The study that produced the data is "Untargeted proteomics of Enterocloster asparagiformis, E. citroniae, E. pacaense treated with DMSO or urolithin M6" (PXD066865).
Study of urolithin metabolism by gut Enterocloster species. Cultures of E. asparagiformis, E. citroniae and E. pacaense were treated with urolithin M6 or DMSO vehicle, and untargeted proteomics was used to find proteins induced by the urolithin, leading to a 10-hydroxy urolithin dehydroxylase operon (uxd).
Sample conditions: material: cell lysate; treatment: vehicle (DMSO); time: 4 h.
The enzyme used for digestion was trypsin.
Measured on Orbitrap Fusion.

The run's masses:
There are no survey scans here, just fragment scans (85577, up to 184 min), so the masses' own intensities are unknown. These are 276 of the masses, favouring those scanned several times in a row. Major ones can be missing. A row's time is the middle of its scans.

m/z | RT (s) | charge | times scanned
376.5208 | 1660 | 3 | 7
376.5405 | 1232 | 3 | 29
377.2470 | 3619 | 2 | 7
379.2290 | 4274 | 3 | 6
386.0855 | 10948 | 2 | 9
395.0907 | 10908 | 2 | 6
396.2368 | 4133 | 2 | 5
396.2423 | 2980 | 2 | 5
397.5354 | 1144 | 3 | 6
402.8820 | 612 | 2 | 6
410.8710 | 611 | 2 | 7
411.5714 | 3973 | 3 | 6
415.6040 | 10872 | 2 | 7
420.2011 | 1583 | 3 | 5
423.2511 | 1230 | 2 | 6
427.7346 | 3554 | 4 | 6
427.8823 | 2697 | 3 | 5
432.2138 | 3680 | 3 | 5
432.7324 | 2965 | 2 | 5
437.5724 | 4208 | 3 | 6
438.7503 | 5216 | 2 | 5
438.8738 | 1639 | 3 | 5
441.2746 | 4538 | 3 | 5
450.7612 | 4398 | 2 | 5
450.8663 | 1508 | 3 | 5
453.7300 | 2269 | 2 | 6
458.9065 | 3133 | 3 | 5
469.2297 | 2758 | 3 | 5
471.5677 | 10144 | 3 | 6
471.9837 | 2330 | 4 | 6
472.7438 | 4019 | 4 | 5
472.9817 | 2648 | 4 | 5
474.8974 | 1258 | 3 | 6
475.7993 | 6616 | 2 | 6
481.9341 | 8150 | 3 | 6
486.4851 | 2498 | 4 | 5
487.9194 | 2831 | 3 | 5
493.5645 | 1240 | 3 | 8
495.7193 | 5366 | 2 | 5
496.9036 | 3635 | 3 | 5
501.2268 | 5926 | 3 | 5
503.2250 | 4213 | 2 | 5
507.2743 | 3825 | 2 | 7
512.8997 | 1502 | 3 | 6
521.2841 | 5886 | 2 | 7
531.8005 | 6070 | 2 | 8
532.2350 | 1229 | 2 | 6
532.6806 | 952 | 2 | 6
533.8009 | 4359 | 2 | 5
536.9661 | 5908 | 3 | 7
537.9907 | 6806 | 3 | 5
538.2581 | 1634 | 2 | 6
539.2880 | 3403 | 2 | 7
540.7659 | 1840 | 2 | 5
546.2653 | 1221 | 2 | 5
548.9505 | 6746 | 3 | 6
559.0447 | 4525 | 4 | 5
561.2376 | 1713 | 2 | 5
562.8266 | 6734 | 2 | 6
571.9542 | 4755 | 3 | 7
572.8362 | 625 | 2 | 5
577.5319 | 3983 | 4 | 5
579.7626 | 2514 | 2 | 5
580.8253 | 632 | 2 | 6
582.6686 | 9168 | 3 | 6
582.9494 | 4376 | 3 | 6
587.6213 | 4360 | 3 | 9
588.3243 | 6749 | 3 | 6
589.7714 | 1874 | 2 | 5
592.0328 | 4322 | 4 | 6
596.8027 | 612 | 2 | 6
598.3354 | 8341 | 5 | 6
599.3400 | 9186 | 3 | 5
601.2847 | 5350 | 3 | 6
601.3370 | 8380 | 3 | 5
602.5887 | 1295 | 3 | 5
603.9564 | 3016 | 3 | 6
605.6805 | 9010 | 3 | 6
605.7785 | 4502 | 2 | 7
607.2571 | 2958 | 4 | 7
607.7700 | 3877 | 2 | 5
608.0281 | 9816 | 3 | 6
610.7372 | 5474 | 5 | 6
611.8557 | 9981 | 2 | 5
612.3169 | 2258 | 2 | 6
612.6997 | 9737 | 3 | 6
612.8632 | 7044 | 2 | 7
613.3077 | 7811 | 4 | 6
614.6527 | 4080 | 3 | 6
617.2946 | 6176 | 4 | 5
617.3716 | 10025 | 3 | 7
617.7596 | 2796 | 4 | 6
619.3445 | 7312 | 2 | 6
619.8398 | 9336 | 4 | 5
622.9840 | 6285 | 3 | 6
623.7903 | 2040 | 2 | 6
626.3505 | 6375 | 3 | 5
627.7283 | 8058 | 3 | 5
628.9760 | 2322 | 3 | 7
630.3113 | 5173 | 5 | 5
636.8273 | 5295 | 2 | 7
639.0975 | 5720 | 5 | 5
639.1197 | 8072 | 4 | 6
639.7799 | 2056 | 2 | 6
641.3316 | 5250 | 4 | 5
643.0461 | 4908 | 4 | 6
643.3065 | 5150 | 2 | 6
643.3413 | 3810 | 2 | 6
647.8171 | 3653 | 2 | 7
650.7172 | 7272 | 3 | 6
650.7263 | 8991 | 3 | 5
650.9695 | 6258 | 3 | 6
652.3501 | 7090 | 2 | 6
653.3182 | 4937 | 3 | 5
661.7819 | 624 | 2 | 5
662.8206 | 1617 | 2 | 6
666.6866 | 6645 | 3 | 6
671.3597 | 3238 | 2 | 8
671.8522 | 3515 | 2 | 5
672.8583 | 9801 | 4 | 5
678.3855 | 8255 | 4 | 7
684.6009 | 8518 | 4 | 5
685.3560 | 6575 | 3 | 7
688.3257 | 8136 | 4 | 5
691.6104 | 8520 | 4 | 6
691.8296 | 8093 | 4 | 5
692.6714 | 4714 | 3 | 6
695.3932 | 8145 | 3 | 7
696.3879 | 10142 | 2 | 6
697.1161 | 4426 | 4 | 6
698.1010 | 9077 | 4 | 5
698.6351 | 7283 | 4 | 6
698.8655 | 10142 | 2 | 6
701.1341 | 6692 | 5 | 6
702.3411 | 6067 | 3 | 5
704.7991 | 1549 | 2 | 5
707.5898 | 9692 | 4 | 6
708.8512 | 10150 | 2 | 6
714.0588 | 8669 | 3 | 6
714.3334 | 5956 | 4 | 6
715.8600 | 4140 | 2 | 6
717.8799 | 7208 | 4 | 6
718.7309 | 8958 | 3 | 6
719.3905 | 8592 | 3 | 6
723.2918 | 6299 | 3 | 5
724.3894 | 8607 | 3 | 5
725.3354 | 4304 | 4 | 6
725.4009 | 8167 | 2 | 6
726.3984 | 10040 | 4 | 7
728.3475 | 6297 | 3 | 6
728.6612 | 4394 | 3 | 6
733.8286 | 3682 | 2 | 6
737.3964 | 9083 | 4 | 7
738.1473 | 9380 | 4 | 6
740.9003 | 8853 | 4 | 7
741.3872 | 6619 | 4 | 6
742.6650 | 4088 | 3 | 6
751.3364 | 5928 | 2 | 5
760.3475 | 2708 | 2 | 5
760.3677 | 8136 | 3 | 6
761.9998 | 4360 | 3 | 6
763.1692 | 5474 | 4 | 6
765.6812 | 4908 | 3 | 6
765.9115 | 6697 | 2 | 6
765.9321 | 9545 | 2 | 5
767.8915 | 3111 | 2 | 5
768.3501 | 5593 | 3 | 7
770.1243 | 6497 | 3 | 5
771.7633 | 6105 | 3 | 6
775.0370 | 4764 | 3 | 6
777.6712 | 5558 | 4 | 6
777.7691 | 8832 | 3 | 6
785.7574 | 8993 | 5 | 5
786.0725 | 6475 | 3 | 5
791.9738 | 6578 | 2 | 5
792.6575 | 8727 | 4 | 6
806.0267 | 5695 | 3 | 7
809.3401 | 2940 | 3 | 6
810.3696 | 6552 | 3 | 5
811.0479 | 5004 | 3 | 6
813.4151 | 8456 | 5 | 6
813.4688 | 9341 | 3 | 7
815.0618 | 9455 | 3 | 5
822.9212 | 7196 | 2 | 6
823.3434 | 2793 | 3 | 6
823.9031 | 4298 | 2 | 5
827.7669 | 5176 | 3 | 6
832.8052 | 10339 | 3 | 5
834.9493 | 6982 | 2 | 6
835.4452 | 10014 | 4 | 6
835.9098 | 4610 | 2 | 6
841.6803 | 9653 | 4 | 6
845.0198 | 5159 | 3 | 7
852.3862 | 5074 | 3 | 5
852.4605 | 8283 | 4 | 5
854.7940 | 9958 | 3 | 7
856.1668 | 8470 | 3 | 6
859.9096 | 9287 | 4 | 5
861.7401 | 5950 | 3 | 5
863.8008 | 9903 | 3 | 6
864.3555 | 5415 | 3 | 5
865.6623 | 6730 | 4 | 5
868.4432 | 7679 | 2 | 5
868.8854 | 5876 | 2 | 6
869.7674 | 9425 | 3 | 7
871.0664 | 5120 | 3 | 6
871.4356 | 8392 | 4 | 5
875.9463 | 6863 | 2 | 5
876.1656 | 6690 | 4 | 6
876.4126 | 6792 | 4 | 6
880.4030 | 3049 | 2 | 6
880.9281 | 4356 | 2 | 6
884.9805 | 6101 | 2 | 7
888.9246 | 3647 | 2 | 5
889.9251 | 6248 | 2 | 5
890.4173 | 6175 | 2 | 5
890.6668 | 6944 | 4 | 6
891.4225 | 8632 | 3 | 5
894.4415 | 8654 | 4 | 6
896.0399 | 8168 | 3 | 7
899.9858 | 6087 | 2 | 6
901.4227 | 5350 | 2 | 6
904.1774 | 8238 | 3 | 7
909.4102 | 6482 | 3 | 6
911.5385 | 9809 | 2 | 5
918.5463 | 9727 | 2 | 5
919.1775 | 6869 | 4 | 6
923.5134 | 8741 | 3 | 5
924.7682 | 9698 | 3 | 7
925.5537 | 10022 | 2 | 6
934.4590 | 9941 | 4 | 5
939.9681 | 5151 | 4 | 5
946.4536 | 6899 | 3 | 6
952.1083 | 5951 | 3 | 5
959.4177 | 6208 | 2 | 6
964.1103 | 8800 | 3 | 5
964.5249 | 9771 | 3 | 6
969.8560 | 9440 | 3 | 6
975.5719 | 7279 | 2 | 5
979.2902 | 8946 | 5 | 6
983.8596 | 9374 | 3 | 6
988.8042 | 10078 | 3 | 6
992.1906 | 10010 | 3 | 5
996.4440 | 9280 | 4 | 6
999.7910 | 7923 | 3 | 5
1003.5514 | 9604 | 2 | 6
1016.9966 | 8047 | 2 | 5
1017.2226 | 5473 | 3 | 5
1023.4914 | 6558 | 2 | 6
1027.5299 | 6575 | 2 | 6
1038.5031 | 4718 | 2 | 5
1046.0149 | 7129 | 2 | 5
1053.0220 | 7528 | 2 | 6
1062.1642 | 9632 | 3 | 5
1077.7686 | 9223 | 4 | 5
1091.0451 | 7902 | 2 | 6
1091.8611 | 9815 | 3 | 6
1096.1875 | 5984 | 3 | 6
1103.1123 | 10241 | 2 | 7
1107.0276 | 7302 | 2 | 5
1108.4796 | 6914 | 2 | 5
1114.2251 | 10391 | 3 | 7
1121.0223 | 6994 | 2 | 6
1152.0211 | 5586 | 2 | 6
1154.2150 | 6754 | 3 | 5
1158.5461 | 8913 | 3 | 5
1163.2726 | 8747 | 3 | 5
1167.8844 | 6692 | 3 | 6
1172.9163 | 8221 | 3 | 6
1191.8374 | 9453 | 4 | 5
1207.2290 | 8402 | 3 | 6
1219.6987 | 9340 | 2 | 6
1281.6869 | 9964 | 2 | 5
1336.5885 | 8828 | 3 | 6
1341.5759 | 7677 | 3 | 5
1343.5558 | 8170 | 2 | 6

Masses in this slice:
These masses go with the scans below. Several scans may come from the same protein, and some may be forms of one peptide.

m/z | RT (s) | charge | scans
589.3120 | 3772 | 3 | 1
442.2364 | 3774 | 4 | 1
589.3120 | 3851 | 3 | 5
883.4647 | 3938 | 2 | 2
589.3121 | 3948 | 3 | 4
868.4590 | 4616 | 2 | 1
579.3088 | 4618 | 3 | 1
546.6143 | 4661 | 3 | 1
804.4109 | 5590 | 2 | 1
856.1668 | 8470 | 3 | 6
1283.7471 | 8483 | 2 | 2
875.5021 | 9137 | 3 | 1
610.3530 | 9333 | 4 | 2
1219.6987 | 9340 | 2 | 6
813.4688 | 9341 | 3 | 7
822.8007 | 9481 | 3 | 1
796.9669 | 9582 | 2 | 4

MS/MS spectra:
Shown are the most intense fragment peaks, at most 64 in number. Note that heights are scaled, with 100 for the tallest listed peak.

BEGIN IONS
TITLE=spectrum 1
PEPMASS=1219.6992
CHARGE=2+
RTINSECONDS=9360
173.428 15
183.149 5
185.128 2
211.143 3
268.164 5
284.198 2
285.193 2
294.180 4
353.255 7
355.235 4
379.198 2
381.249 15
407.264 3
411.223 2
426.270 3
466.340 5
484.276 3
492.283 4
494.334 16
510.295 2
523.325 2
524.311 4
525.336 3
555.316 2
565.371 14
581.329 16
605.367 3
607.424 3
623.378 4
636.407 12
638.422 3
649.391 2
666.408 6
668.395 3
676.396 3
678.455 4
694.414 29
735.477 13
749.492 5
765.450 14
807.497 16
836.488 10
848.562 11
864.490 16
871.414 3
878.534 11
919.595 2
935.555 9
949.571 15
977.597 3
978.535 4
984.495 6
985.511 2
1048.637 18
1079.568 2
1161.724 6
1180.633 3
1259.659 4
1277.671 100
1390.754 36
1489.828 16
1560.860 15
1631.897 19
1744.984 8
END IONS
Call: IAEPIGLIAAVIPTTNPTSTAIFK 99%
Fragment annotation:
PI-CO internal: 183.149
b2: 185.128
PI internal: 211.143
PIG internal: 268.164
IGL internal: 284.198
y2: 294.180
GLIA internal: 355.235
PIGL internal: 381.249
y3: 407.264
b4: 411.223
PIGLI internal: 494.334
b5: 524.311
PIGLIA internal: 565.371
b6: 581.329
b7-H2O: 676.396
b7: 694.414
b8: 807.497
y8: 864.490
b9: 878.534
b10: 949.571
y9: 978.535
b11: 1048.637
y10: 1079.568
b12: 1161.724
y12-H2O: 1259.659
y12: 1277.671
y13: 1390.754
y14: 1489.828
y15: 1560.860
y16: 1631.897
y17: 1744.984

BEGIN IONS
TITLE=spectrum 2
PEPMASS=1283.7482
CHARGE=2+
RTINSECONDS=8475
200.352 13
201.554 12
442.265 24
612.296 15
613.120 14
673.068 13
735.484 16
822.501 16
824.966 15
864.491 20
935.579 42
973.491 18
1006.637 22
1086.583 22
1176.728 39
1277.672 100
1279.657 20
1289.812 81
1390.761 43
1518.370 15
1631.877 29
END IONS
Against scan 1, this peptide measures about 128.10 Da heavier. Shared peaks include that scan's y8, y12, y13 and y16. Moved by the same mass: scan 1's b7 to 822.501 (b8 here), b8 to 935.579 (b9 here), b9 to 1006.637 (b10 here), b11 to 1176.728 (b12 here), b12 to 1289.812 (b13 here).
Call: KIAEPIGLIAAVIPTTNPTSTAIFK 90%
Fragment annotation:
b4: 442.265
PTTNPT internal: 612.296
b8: 822.501
y8: 864.491
b9: 935.579
b10: 1006.637
b12: 1176.728
y12: 1277.672
b13: 1289.812
y13: 1390.761
y16: 1631.877

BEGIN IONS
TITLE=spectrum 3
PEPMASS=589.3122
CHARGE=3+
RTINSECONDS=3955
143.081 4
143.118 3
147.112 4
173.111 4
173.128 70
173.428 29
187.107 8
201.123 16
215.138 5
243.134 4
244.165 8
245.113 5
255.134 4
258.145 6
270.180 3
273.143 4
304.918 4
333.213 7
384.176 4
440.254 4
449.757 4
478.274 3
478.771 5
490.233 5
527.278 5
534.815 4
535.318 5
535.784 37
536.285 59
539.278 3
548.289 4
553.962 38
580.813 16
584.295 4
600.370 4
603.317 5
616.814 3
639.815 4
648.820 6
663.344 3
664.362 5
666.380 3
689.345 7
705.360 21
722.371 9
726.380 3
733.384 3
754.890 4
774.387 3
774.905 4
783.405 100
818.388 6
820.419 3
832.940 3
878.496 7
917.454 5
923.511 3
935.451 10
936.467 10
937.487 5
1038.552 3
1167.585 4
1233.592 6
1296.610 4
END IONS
Call: TVGVIEEDKEYGIK[Carboxymethyl]K 70%
Fragment annotation:
y1: 147.112
a2: 173.128
b2: 201.123
y3-NH3++: 215.138
IE internal: 243.134
b3: 258.145
GVI internal: 270.180
y2: 333.213
y9++: 584.295
y10-H2O++: 639.815
y10++: 648.820
y5: 666.380
y11++: 705.360
y12++: 754.890
y13++: 783.405
y14++: 832.940
y7: 923.511
y8: 1038.552
y9: 1167.585

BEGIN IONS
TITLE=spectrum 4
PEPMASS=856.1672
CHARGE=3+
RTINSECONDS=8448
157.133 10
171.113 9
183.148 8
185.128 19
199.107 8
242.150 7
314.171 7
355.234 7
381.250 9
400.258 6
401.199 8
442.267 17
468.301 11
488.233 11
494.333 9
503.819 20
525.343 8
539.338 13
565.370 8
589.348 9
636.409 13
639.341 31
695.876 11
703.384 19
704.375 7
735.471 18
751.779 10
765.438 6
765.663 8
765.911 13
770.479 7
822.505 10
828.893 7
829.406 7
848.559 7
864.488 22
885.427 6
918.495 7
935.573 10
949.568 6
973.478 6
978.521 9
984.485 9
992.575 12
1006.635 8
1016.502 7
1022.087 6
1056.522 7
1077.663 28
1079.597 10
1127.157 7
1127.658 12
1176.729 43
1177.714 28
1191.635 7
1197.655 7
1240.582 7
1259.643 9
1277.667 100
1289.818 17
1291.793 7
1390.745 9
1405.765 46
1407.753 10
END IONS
Same neutral mass as scan 2, in a different charge state and at about the same time. Shared peaks include that scan's b4, b8, b10, b12, b13, y8, y12 and y13.
Call: KIAEPIGLIAAVIPTTNPTSTAIFK 90%
Fragment annotation:
IA-CO internal: 157.133
IG internal: 171.113
IA internal: 185.128
PT internal: 199.107
AAV internal: 242.150
IAE internal: 314.171
GLIA internal: 355.234
PIGL internal: 381.250
b4: 442.267
b9++: 468.301
PIGLI internal: 494.333
b10++: 503.819
b11++: 539.338
PIGLIA internal: 565.370
b13-H2O++: 636.409
y12++: 639.341
y13++: 695.876
b15-H2O++: 735.471
b8: 822.505
y8: 864.488
y9: 978.521
b10: 1006.635
b11: 1077.663
y22++: 1127.658
b12: 1176.729
y12-H2O: 1259.643
y12: 1277.667
b13: 1289.818
y13: 1390.745

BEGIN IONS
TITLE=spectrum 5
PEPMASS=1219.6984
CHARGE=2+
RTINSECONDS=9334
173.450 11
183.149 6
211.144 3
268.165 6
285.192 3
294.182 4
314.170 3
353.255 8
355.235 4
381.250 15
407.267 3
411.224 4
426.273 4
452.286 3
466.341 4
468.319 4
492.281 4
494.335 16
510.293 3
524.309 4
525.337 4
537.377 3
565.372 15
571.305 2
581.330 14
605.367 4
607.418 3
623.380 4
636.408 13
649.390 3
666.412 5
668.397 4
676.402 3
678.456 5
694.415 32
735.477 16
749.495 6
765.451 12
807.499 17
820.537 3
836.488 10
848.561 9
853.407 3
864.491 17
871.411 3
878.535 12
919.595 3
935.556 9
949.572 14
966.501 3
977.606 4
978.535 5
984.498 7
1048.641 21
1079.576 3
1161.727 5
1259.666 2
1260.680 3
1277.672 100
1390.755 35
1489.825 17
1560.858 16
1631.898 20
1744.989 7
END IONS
Same precursor as scan 1 and at about the same time. The peaks in common include scan 1's y9, y10, y12, y13, y14, y15, y16 and y17.
Call: IAEPIGLIAAVIPTTNPTSTAIFK 99%
Fragment annotation:
PI-CO internal: 183.149
PI internal: 211.144
PIG internal: 268.165
y2: 294.182
b3: 314.170
GLIA internal: 355.235
PIGL internal: 381.250
y3: 407.267
b4: 411.224
PIGLI internal: 494.335
b5: 524.309
PIGLIA internal: 565.372
PTSTAI internal: 571.305
b6: 581.330
b7-H2O: 676.402
b7: 694.415
b8: 807.499
y8: 864.491
b9: 878.535
b10: 949.572
y9: 978.535
b11: 1048.641
y10: 1079.576
b12: 1161.727
y12-H2O: 1259.666
y12: 1277.672
y13: 1390.755
y14: 1489.825
y15: 1560.858
y16: 1631.898
y17: 1744.989

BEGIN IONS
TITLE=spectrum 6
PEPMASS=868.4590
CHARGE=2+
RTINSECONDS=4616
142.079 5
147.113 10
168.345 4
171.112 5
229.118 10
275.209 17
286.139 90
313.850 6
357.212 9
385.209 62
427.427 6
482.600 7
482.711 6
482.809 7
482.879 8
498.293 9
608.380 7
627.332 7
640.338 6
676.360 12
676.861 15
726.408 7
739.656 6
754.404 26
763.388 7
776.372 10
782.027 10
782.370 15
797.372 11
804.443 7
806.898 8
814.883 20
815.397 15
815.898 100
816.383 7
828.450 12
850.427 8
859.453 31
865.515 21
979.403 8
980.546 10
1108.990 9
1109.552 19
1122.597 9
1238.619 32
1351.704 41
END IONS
Call: [Formyl]-TVGVIEEDKEYGIKK 85%
Fragment annotation:
y1: 147.113
GI internal: 171.112
b2: 229.118
y2: 275.209
b3: 286.139
a4: 357.212
b4: 385.209
b5: 498.293
y5: 608.380
b6: 627.332
y11++: 676.360
y11++ 13C: 676.861
y13++: 754.404
prec-H2O++: 859.453
y7: 865.515
y8: 980.546
y10: 1238.619
y11: 1351.704

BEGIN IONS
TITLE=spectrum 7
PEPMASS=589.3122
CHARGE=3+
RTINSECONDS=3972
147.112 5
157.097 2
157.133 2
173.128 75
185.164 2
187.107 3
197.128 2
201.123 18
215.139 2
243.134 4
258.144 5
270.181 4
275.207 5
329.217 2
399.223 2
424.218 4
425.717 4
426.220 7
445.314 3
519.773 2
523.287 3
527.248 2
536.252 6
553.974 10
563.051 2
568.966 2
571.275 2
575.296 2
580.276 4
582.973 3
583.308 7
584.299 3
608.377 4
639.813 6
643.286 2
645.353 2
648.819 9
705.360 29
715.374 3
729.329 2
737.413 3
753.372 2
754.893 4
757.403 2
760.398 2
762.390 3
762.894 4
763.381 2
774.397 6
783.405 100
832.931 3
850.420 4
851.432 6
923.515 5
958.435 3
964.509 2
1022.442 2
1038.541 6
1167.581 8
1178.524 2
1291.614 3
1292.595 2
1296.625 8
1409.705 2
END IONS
Against scan 6, the neutral mass is about 30.01 Da heavier. Recurring here: that scan's y1, y2 and y5.
Call: TVGVIEEDK[Carboxymethyl]EYGIKK 75%
Fragment annotation:
y1: 147.112
VG internal: 157.097
a2: 173.128
b2: 201.123
IE-CO internal: 215.139
IE internal: 243.134
b3: 258.144
GVI internal: 270.181
y2: 275.207
GVIE internal: 399.223
y4: 445.314
y8++: 519.773
b10-NH3++: 571.275
y9-H2O++: 575.296
prec-H2O+++: 583.308
y9++: 584.299
y5: 608.377
y10-H2O++: 639.813
y10++: 648.819
y11++: 705.360
y6: 737.413
y12++: 754.893
y13-H2O++: 774.397
y13++: 783.405
y14++: 832.931
y7: 923.515
y8: 1038.541
y9: 1167.581
y10: 1296.625
y11: 1409.705

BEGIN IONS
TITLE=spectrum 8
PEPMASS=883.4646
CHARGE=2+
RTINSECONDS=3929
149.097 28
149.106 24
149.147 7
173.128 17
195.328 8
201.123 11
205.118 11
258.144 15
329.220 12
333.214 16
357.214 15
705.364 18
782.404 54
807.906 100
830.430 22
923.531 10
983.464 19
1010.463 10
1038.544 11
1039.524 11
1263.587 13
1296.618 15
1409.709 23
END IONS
Call: TVGVIEEDKEYGIKK[Carboxymethyl] 40% / TVGVIEEDKEYGIK[Carboxymethyl]K 30%
Same sequence; the site is what is uncertain.
Fragment annotation, assuming the first:
a2: 173.128
b2: 201.123
y1: 205.118
b3: 258.144
a4: 329.220
y2: 333.214
b4: 357.214
y11++: 705.364
y7: 923.531
y8: 1038.544
b11: 1263.587
y10: 1296.618
y11: 1409.709

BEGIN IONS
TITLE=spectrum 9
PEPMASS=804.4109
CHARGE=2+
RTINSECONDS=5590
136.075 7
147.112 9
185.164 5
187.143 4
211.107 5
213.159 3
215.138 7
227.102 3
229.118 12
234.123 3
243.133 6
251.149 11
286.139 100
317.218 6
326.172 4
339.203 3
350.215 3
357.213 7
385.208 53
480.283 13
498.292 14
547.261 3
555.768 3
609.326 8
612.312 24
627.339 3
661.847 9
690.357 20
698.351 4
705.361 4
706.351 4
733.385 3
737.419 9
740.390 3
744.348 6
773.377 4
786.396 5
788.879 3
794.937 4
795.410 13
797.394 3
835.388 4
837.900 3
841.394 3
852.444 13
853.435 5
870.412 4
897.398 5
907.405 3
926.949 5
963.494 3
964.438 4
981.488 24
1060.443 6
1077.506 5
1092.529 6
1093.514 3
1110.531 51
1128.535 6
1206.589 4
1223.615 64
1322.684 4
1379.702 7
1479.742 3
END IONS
Against scan 6, this peptide measures about 128.10 Da lighter. The peaks in common include scan 6's b2, b3, b4, b5, b6 and y1. Moved by the same mass: that scan's y5 to 480.283 (y4 here), y7 to 737.419 (y6 here), y8 to 852.444 (y7 here), y10 to 1110.531 (y9 here), y11 to 1223.615 (y10 here).
Call: [Formyl]-TVGVIEEDKEYGIK 90%
Fragment annotation:
imm Y: 136.075
y1: 147.112
VI-CO internal: 185.164
b2-H2O: 211.107
VI internal: 213.159
IE-CO internal: 215.138
b2: 229.118
IE internal: 243.133
b3: 286.139
y3: 317.218
a4: 357.213
b4: 385.208
y4: 480.283
b5: 498.292
y9-NH3++: 547.261
y9++: 555.768
y5: 609.326
y10++: 612.312
b6: 627.339
y11++: 661.847
y12++: 690.357
y6: 737.419
prec-H2O++: 795.410
y7: 852.444
y8: 981.488
y9-H2O: 1092.529
y9-NH3: 1093.514
y9: 1110.531
b10: 1128.535
y10-NH3: 1206.589
y10: 1223.615
y11: 1322.684
y12: 1379.702

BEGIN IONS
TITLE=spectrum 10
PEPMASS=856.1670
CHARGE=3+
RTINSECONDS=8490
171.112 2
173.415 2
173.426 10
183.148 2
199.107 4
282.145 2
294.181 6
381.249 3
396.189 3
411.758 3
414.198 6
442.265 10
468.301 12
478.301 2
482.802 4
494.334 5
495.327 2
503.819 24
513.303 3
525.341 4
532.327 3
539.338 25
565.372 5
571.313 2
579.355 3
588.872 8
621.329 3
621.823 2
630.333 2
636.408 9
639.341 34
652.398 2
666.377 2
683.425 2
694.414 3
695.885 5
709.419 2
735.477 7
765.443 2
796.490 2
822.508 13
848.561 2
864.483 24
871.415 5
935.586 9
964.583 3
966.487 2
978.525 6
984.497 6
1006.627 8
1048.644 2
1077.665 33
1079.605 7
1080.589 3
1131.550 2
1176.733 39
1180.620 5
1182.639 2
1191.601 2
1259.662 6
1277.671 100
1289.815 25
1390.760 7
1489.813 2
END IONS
Same precursor as scan 4. Shared peaks include that scan's b12, b13, y8, y9, y12, y12++, y13 and y13++.
Call: KIAEPIGLIAAVIPTTNPTSTAIFK 99%
Fragment annotation:
IG internal: 171.112
PT internal: 199.107
y2: 294.181
PIGL internal: 381.249
b8++: 411.758
PTTN internal: 414.198
b4: 442.265
b9++: 468.301
y4: 478.301
PIGLI internal: 494.334
b10++: 503.819
b11++: 539.338
PIGLIA internal: 565.372
PTSTAI internal: 571.313
y5: 579.355
b12++: 588.872
y12-H2O++: 630.333
b13-H2O++: 636.408
y12++: 639.341
b6: 652.398
y6: 666.377
y13++: 695.885
b7: 709.419
b8: 822.508
y8: 864.483
b9: 935.586
y9: 978.525
b10: 1006.627
b11: 1077.665
b12: 1176.733
y11: 1180.620
y12-H2O: 1259.662
y12: 1277.671
b13: 1289.815
y13: 1390.760
y14: 1489.813

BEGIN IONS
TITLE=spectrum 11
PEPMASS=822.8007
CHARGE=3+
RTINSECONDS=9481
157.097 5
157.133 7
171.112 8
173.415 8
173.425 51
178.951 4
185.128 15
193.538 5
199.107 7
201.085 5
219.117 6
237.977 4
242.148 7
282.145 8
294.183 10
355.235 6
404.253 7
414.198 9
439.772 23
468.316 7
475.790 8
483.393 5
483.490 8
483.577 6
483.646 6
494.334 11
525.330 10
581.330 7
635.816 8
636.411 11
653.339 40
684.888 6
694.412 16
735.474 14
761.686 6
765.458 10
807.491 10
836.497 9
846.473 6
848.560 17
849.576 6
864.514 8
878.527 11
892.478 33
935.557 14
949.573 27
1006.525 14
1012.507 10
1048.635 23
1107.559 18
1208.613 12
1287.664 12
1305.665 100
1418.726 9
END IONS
Relative to scan 1, this peptide measures about 28.00 Da heavier. Shared peaks include that scan's b2, b6, b7, b8, b9, b10, b11 and y2. Shifted by that mass: scan 1's y8 to 892.478, y9 to 1006.525, y10 to 1107.559, y12 to 1305.665, y13 to 1418.726.
Call: IAEPIGLIAAVIPTTNPTS[Formyl]TAIFK 55% / IAEPIGLIAAVIPTTNPTST[Formyl]AIFK 15% / IAEPIGLIAAVIPTTNPT[Formyl]STAIFK 15%
Same sequence; the site is what is uncertain.
Fragment annotation, assuming the first:
a2: 157.133
IG internal: 171.112
b2: 185.128
PT internal: 199.107
AE internal: 201.085
AAV internal: 242.148
y2: 294.183
GLIA internal: 355.235
PTTN internal: 414.198
PIGLI internal: 494.334
b6: 581.330
y12++: 653.339
b7: 694.412
b8: 807.491
b9: 878.527
y8: 892.478
b10: 949.573
y9: 1006.525
b11: 1048.635
y10: 1107.559
y11: 1208.613
y12-H2O: 1287.664
y12: 1305.665
y13: 1418.726

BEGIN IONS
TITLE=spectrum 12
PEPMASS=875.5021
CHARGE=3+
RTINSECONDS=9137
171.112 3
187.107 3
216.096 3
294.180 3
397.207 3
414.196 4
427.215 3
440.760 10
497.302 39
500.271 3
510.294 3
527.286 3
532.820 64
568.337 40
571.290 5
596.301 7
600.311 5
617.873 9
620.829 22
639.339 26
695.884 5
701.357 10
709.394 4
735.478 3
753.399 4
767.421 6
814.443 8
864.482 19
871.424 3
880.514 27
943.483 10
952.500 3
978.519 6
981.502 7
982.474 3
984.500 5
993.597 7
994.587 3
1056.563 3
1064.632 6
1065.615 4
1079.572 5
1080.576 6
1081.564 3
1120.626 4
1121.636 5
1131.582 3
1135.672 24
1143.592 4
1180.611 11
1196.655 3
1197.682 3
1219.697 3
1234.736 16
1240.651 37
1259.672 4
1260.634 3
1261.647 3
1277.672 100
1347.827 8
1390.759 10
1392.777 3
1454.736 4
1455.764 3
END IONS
Compared with scan 2, the neutral mass is about 58.00 Da heavier. Recurring here: that scan's y8, y12 and y13. Shifted by that mass: scan 2's b4 to 500.271, b8 to 880.514, b9 to 993.597, b10 to 1064.632, b12 to 1234.736.
Call: K[Carboxymethyl]IAEPIGLIAAVIPTTNPTSTAIFK 75%
Fragment annotation:
IG internal: 171.112
TN internal: 216.096
y2: 294.180
EPIG internal: 397.207
PTTN internal: 414.196
b8++: 440.760
b9++: 497.302
b4: 500.271
b10++: 532.820
b11++: 568.337
b12++: 617.873
y12++: 639.339
y13++: 695.884
y8: 864.482
b8: 880.514
y9: 978.519
b9: 993.597
b10: 1064.632
y10: 1079.572
y10 13C: 1080.576
b11: 1135.672
y11: 1180.611
y24++: 1219.697
b12: 1234.736
y12-H2O: 1259.672
y12-NH3: 1260.634
y12-NH3 13C: 1261.647
y12: 1277.672
b13: 1347.827
y13: 1390.759

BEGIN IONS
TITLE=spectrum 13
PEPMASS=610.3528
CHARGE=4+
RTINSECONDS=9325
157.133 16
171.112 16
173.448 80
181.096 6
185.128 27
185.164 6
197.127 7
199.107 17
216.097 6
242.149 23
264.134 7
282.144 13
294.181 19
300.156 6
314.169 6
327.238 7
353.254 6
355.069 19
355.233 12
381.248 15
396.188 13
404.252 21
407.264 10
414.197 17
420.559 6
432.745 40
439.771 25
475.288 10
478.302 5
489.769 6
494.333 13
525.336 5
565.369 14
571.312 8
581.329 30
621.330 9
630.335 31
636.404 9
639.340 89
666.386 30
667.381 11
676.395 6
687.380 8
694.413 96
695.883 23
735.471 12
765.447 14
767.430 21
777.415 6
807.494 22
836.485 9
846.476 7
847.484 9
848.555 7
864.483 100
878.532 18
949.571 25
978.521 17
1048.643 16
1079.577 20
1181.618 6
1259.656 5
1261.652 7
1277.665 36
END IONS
The same neutral mass as scan 5, at another charge and at about the same time. The peaks in common include scan 5's b10, b11, y2, y3, y8, y9, y10 and y12.
Call: IAEPIGLIAAVIPTTNPTSTAIFK 99%
Fragment annotation:
a2: 157.133
IG internal: 171.112
PT-H2O internal: 181.096
b2: 185.128
PT internal: 199.107
TN internal: 216.097
AAV internal: 242.149
PTT-H2O internal: 282.144
y2: 294.181
PTT internal: 300.156
b3: 314.169
GLIA internal: 355.233
PIGL internal: 381.248
y3: 407.264
PTTN internal: 414.197
y8++: 432.745
y4: 478.302
y9++: 489.769
PIGLI internal: 494.333
PIGLIA internal: 565.369
PTSTAI internal: 571.312
b6: 581.329
y12-H2O++: 630.335
y12++: 639.340
y6: 666.386
b7-H2O: 676.395
b7: 694.413
y13++: 695.883
y7: 767.430
b8: 807.494
y8-H2O: 846.476
y8: 864.483
b9: 878.532
b10: 949.571
y9: 978.521
b11: 1048.643
y10: 1079.577
y12-H2O: 1259.656
y12: 1277.665

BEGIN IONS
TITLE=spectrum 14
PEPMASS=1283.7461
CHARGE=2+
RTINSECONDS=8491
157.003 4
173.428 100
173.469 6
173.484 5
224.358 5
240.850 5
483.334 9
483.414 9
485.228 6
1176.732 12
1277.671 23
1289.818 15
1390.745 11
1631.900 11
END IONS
Same neutral mass as scan 10, in a different charge state and at about the same time. The peaks in common include that scan's b12, b13, y12 and y13.
Call: KIAEPIGLIAAVIPTTNPTSTAIFK 60%
Fragment annotation:
b12: 1176.732
y12: 1277.671
b13: 1289.818
y13: 1390.745
y16: 1631.900

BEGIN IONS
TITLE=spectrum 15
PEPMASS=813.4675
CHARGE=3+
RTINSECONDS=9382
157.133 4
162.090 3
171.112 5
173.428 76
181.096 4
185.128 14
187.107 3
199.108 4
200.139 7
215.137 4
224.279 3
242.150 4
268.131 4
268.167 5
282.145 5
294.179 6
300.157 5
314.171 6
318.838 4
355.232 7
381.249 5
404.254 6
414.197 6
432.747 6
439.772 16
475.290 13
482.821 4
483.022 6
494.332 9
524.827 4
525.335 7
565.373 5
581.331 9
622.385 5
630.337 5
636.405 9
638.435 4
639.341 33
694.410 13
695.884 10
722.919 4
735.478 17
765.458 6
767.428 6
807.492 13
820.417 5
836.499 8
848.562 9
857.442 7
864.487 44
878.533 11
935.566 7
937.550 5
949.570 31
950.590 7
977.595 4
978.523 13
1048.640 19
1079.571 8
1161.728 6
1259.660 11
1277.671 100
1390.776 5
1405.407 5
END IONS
Same neutral mass as scan 13, in a different charge state. The peaks in common include scan 13's y7, y8, y8++, y9, y10, y12, y12++ and y13++.
Call: IAEPIGLIAAVIPTTNPTSTAIFK 99%
Fragment annotation:
a2: 157.133
IG internal: 171.112
PT-H2O internal: 181.096
b2: 185.128
PT internal: 199.108
AAV internal: 242.150
PIG internal: 268.167
PTT-H2O internal: 282.145
y2: 294.179
PTT internal: 300.157
b3: 314.171
GLIA internal: 355.232
PIGL internal: 381.249
PTTN internal: 414.197
y8++: 432.747
PIGLI internal: 494.332
PIGLIA internal: 565.373
b6: 581.331
y12-H2O++: 630.337
y12++: 639.341
b7: 694.410
y13++: 695.884
y7: 767.428
b8: 807.492
y8: 864.487
b9: 878.533
b10: 949.570
y9: 978.523
b11: 1048.640
y10: 1079.571
b12: 1161.728
y12-H2O: 1259.660
y12: 1277.671
y13: 1390.776

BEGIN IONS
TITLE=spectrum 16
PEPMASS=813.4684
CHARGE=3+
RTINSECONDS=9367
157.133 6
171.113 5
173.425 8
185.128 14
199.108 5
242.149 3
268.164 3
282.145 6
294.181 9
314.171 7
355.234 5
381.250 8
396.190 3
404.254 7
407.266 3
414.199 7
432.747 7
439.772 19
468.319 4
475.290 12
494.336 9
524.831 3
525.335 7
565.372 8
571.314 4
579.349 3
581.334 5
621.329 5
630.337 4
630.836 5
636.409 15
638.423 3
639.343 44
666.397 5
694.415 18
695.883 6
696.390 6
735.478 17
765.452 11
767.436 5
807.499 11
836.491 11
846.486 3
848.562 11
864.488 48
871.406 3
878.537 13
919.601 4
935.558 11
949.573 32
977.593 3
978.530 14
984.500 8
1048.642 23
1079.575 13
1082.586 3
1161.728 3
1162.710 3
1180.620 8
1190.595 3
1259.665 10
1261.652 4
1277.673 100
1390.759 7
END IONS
The same neutral mass as scan 1, at another charge and at about the same time. Recurring here: scan 1's b12, y2, y3, y8, y9, y10, y12 and y13.
Call: IAEPIGLIAAVIPTTNPTSTAIFK 99%
Fragment annotation:
a2: 157.133
IG internal: 171.113
b2: 185.128
PT internal: 199.108
AAV internal: 242.149
PIG internal: 268.164
y2: 294.181
b3: 314.171
GLIA internal: 355.234
PIGL internal: 381.250
y3: 407.266
PTTN internal: 414.199
y8++: 432.747
PIGLI internal: 494.336
PIGLIA internal: 565.372
y5: 579.349
b6: 581.334
y12-H2O++: 630.337
y12-NH3++: 630.836
y12++: 639.343
b7: 694.415
y13++: 695.883
y13++ 13C: 696.390
y7: 767.436
b8: 807.499
y8: 864.488
b9: 878.537
b10: 949.573
y9: 978.530
b11: 1048.642
y10: 1079.575
b12: 1161.728
y11: 1180.620
y12-H2O: 1259.665
y12: 1277.673
y13: 1390.759

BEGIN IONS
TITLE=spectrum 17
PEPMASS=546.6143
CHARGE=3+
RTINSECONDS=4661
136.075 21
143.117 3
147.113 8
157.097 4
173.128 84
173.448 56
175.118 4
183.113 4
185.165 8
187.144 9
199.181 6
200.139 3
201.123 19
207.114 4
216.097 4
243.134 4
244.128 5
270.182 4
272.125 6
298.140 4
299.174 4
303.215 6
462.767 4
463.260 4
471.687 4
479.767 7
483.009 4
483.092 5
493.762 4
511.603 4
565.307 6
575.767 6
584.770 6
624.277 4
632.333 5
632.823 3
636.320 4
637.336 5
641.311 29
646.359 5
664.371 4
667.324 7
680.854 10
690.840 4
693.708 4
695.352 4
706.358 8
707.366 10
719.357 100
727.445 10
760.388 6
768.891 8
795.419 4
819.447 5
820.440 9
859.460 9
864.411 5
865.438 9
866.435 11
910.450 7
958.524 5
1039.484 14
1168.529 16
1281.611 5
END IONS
Call: TVGVIEEDK[Carboxymethyl]EYGIK 25% / TVGVIEEDKEYGIK[Carboxymethyl] 10%
Same sequence; the site is what is uncertain.
Fragment annotation, assuming the first:
imm Y: 136.075
y1: 147.113
VG internal: 157.097
a2: 173.128
b2-H2O: 183.113
b2: 201.123
IE internal: 243.134
GVI internal: 270.182
y4-NH3: 463.260
y9-H2O++: 575.767
y9++: 584.770
y10++: 641.311
y11++: 690.840
y12++: 719.357
y13-NH3++: 760.388
y13++: 768.891
y6: 795.419
y7: 910.450
y8: 1039.484
y9: 1168.529
y10: 1281.611

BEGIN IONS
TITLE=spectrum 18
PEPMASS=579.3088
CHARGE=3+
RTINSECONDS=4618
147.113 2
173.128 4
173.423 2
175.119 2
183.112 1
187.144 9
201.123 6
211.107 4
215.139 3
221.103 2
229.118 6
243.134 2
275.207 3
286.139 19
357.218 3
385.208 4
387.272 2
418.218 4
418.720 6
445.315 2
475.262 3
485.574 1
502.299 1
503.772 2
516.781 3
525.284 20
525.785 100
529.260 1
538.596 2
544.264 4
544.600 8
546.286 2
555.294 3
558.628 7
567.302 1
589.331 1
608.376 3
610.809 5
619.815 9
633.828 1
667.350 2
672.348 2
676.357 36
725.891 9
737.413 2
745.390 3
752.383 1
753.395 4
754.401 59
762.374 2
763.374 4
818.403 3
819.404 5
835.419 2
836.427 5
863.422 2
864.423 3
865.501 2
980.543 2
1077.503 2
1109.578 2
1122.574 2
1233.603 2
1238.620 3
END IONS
The same neutral mass as scan 6, in a different charge state and at about the same time. Shared peaks include scan 6's b4, y1, y2, y5, y8, y10, y11++ and y13++.
Call: [Formyl]-TVGVIEEDKEYGIKK 80% / T[Formyl]VGVIEEDKEYGIKK 5%
Same sequence; the site is what is uncertain.
Fragment annotation, assuming the first:
y1: 147.113
a2: 201.123
b2-H2O: 211.107
IE-CO internal: 215.139
b2: 229.118
IE internal: 243.134
y2: 275.207
b3: 286.139
b4: 385.208
y4: 445.315
y9-H2O++: 546.286
y9++: 555.294
y5: 608.376
y10-H2O++: 610.809
y10++: 619.815
y11-H2O++: 667.350
y11++: 676.357
y12++: 725.891
y6: 737.413
y13-H2O++: 745.390
y13++: 754.401
y8: 980.543
y9: 1109.578
y10: 1238.620

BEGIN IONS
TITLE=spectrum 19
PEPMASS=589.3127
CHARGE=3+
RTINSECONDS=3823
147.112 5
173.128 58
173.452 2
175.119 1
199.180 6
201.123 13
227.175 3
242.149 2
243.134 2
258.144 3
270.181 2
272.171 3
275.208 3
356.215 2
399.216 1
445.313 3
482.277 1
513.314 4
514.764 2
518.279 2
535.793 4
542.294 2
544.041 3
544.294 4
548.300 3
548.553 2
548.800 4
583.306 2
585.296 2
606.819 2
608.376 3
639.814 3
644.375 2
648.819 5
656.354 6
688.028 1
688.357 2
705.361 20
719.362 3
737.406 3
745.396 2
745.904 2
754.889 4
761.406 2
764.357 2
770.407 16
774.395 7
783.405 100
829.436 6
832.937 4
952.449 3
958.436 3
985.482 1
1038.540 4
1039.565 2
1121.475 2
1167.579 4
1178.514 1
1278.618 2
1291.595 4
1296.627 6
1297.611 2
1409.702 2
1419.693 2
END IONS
Relative to scan 6, this peptide measures about 30.01 Da heavier. Shared peaks include that scan's y1, y2 and y5.
Call: TVGVIEEDK[Carboxymethyl]EYGIKK 75%
Fragment annotation:
y1: 147.112
a2: 173.128
b2: 201.123
IE internal: 243.134
b3: 258.144
GVI internal: 270.181
y2: 275.208
y4: 445.313
prec-H2O+++: 583.306
y5: 608.376
y10-H2O++: 639.814
y10++: 648.819
y11++: 705.361
y12++: 754.889
y13-H2O++: 774.395
y13++: 783.405
y14++: 832.937
y8: 1038.540
y9: 1167.579
y10-H2O: 1278.618
y10: 1296.627
y11: 1409.702

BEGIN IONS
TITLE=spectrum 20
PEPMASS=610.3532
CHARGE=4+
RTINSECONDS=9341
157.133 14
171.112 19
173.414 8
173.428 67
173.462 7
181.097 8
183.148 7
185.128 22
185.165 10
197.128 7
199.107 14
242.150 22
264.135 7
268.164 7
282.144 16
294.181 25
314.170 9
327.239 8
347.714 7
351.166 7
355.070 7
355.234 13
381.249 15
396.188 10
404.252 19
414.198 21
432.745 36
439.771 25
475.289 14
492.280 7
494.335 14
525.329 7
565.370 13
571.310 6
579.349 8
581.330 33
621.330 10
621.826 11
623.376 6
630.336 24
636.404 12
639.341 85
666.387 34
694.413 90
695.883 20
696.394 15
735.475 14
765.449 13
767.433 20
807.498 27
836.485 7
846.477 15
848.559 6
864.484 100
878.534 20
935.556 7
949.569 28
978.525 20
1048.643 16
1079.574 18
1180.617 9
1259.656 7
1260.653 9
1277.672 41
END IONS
Same neutral mass as scan 1, in a different charge state and at about the same time. Recurring here: that scan's b9, b10, b11, y2, y8, y9, y10 and y12.
Call: IAEPIGLIAAVIPTTNPTSTAIFK 99%
Fragment annotation:
a2: 157.133
IG internal: 171.112
PT-H2O internal: 181.097
b2: 185.128
PT internal: 199.107
AAV internal: 242.150
PIG internal: 268.164
y2: 294.181
b3: 314.170
GLIA internal: 355.234
PIGL internal: 381.249
PTTN internal: 414.198
y8++: 432.745
PIGLI internal: 494.335
PIGLIA internal: 565.370
PTSTAI internal: 571.310
y5: 579.349
b6: 581.330
y12-H2O++: 630.336
y12++: 639.341
y6: 666.387
b7: 694.413
y13++: 695.883
y7: 767.433
b8: 807.498
y8-H2O: 846.477
y8: 864.484
b9: 878.534
b10: 949.569
y9: 978.525
b11: 1048.643
y10: 1079.574
y11: 1180.617
y12-H2O: 1259.656
y12-NH3: 1260.653
y12: 1277.672

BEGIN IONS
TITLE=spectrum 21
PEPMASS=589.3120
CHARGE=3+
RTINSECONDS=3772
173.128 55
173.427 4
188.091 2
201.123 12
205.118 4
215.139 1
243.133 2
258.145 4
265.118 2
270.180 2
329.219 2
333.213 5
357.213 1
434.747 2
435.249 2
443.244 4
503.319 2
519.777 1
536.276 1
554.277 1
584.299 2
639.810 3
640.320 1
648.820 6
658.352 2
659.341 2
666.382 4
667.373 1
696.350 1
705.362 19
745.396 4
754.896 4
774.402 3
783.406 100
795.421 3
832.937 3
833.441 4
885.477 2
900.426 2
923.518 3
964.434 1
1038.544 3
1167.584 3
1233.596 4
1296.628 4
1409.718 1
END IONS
Call: TVGVIEEDKEYGIKK[Carboxymethyl] 60% / TVGVIEEDKEYGIK[Carboxymethyl]K 15%
Same sequence; the site is what is uncertain.
Fragment annotation, assuming the first:
a2: 173.128
y1-NH3: 188.091
b2: 201.123
y1: 205.118
y3-NH3++: 215.139
IE internal: 243.133
b3: 258.145
GVI internal: 270.180
a4: 329.219
y2: 333.213
b4: 357.213
y4: 503.319
y8++: 519.777
y9++: 584.299
y10-H2O++: 639.810
y10++: 648.820
y5: 666.382
y11-H2O++: 696.350
y11++: 705.362
y12++: 754.896
y13-H2O++: 774.402
y13++: 783.406
y6: 795.421
y14++: 832.937
y14++ 13C: 833.441
y7: 923.518
y8: 1038.544
y9: 1167.584
y10: 1296.628
y11: 1409.718

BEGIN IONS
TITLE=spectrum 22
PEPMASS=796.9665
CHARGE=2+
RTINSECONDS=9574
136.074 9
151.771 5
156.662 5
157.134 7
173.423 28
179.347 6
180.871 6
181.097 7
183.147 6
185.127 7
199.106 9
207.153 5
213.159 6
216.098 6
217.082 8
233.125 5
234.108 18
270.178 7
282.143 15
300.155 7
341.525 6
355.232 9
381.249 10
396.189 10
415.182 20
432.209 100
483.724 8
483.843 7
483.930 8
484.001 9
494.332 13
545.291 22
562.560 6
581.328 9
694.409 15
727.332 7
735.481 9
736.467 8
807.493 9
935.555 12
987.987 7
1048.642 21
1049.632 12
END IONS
Relative to scan 15, this peptide measures about 845.46 Da lighter. Recurring here: scan 15's b2, b6, b7, b8 and b11. Moved by the same mass: scan 15's y10 to 234.108 (y2 here), y12 to 432.209 (y4 here).
Call: IAEPIGLIAAVIPTTN 90%
Fragment annotation:
a2: 157.134
PT-H2O internal: 181.097
b2: 185.127
PT internal: 199.106
VI internal: 213.159
y2-H2O: 216.098
y2-NH3: 217.082
y2: 234.108
PTT-H2O internal: 282.143
PTT internal: 300.155
GLIA internal: 355.232
PIGL internal: 381.249
y4-NH3: 415.182
y4: 432.209
PIGLI internal: 494.332
y5: 545.291
b6: 581.328
b7: 694.409
b8: 807.493
b11: 1048.642

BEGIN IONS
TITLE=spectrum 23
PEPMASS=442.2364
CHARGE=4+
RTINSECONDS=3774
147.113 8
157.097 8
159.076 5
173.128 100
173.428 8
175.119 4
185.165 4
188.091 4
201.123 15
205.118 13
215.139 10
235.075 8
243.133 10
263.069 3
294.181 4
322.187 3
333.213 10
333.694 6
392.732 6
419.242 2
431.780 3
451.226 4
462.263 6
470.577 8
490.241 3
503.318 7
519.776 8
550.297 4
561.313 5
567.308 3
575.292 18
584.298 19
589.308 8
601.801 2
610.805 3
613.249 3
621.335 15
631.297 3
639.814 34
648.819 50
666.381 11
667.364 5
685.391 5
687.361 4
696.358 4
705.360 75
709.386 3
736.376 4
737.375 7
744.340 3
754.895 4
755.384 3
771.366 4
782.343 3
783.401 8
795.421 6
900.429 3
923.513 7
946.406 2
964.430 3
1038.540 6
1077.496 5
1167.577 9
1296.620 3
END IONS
Call: TVGVIEEDKEYGIKK[Carboxymethyl] 55% / TVGVIEEDKEYGIK[Carboxymethyl]K 20%
Same sequence; the site is what is uncertain.
Fragment annotation, assuming the first:
VG internal: 157.097
a2: 173.128
y1-NH3: 188.091
b2: 201.123
y1: 205.118
y3-NH3++: 215.139
IE internal: 243.133
y2: 333.213
y5++: 333.694
y7++: 462.263
y11+++: 470.577
y4: 503.318
y8++: 519.776
y9-H2O++: 575.292
y9++: 584.298
prec+++: 589.308
y10-H2O++: 639.814
y10++: 648.819
y5: 666.381
y11-H2O++: 696.358
y11++: 705.360
y12++: 754.895
y13++: 783.401
y6: 795.421
y7: 923.513
y8: 1038.540
y9: 1167.577
y10: 1296.620

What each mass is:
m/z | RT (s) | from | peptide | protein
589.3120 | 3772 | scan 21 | TVGVIEEDKEYGIKK[Carboxymethyl] (uncertain) | adhE, if the peptide is right
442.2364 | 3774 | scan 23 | TVGVIEEDKEYGIKK[Carboxymethyl] (uncertain) | adhE, if the peptide is right
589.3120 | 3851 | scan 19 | TVGVIEEDK[Carboxymethyl]EYGIKK (uncertain) | adhE, if the peptide is right
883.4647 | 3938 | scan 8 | TVGVIEEDKEYGIKK[Carboxymethyl] (only a guess) | adhE, if the peptide is right
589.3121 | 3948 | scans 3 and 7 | TVGVIEEDK[Carboxymethyl]EYGIKK (uncertain) | adhE, if the peptide is right
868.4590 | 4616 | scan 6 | [Formyl]-TVGVIEEDKEYGIKK | adhE
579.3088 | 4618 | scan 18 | [Formyl]-TVGVIEEDKEYGIKK (site uncertain) | adhE
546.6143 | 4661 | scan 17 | TVGVIEEDK[Carboxymethyl]EYGIK (only a guess) | adhE, if the peptide is right
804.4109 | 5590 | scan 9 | [Formyl]-TVGVIEEDKEYGIK | adhE
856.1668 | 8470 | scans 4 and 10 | KIAEPIGLIAAVIPTTNPTSTAIFK | adhE
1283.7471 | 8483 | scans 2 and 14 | KIAEPIGLIAAVIPTTNPTSTAIFK | adhE
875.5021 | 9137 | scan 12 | K[Carboxymethyl]IAEPIGLIAAVIPTTNPTSTAIFK (uncertain) | adhE, if the peptide is right
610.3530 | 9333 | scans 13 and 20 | IAEPIGLIAAVIPTTNPTSTAIFK | adhE
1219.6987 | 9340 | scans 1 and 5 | IAEPIGLIAAVIPTTNPTSTAIFK | adhE
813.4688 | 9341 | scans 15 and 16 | IAEPIGLIAAVIPTTNPTSTAIFK | adhE
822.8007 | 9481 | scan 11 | IAEPIGLIAAVIPTTNPTS[Formyl]TAIFK (site uncertain) | adhE
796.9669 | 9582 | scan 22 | IAEPIGLIAAVIPTTN | adhE

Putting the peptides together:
- Scans 1, 2, 4, 5, 6, 9, 10, 11, 13, 15, 16, 18, 20 and 22: 5 peptides of Aldehyde-alcohol dehydrogenase (adhE, A0ABV1D561, Enterocloster hominis). These scans cover residues 95-133 of its 870 residues. Scans 3, 7, 8, 12, 14, 17, 19, 21 and 23 may belong here too.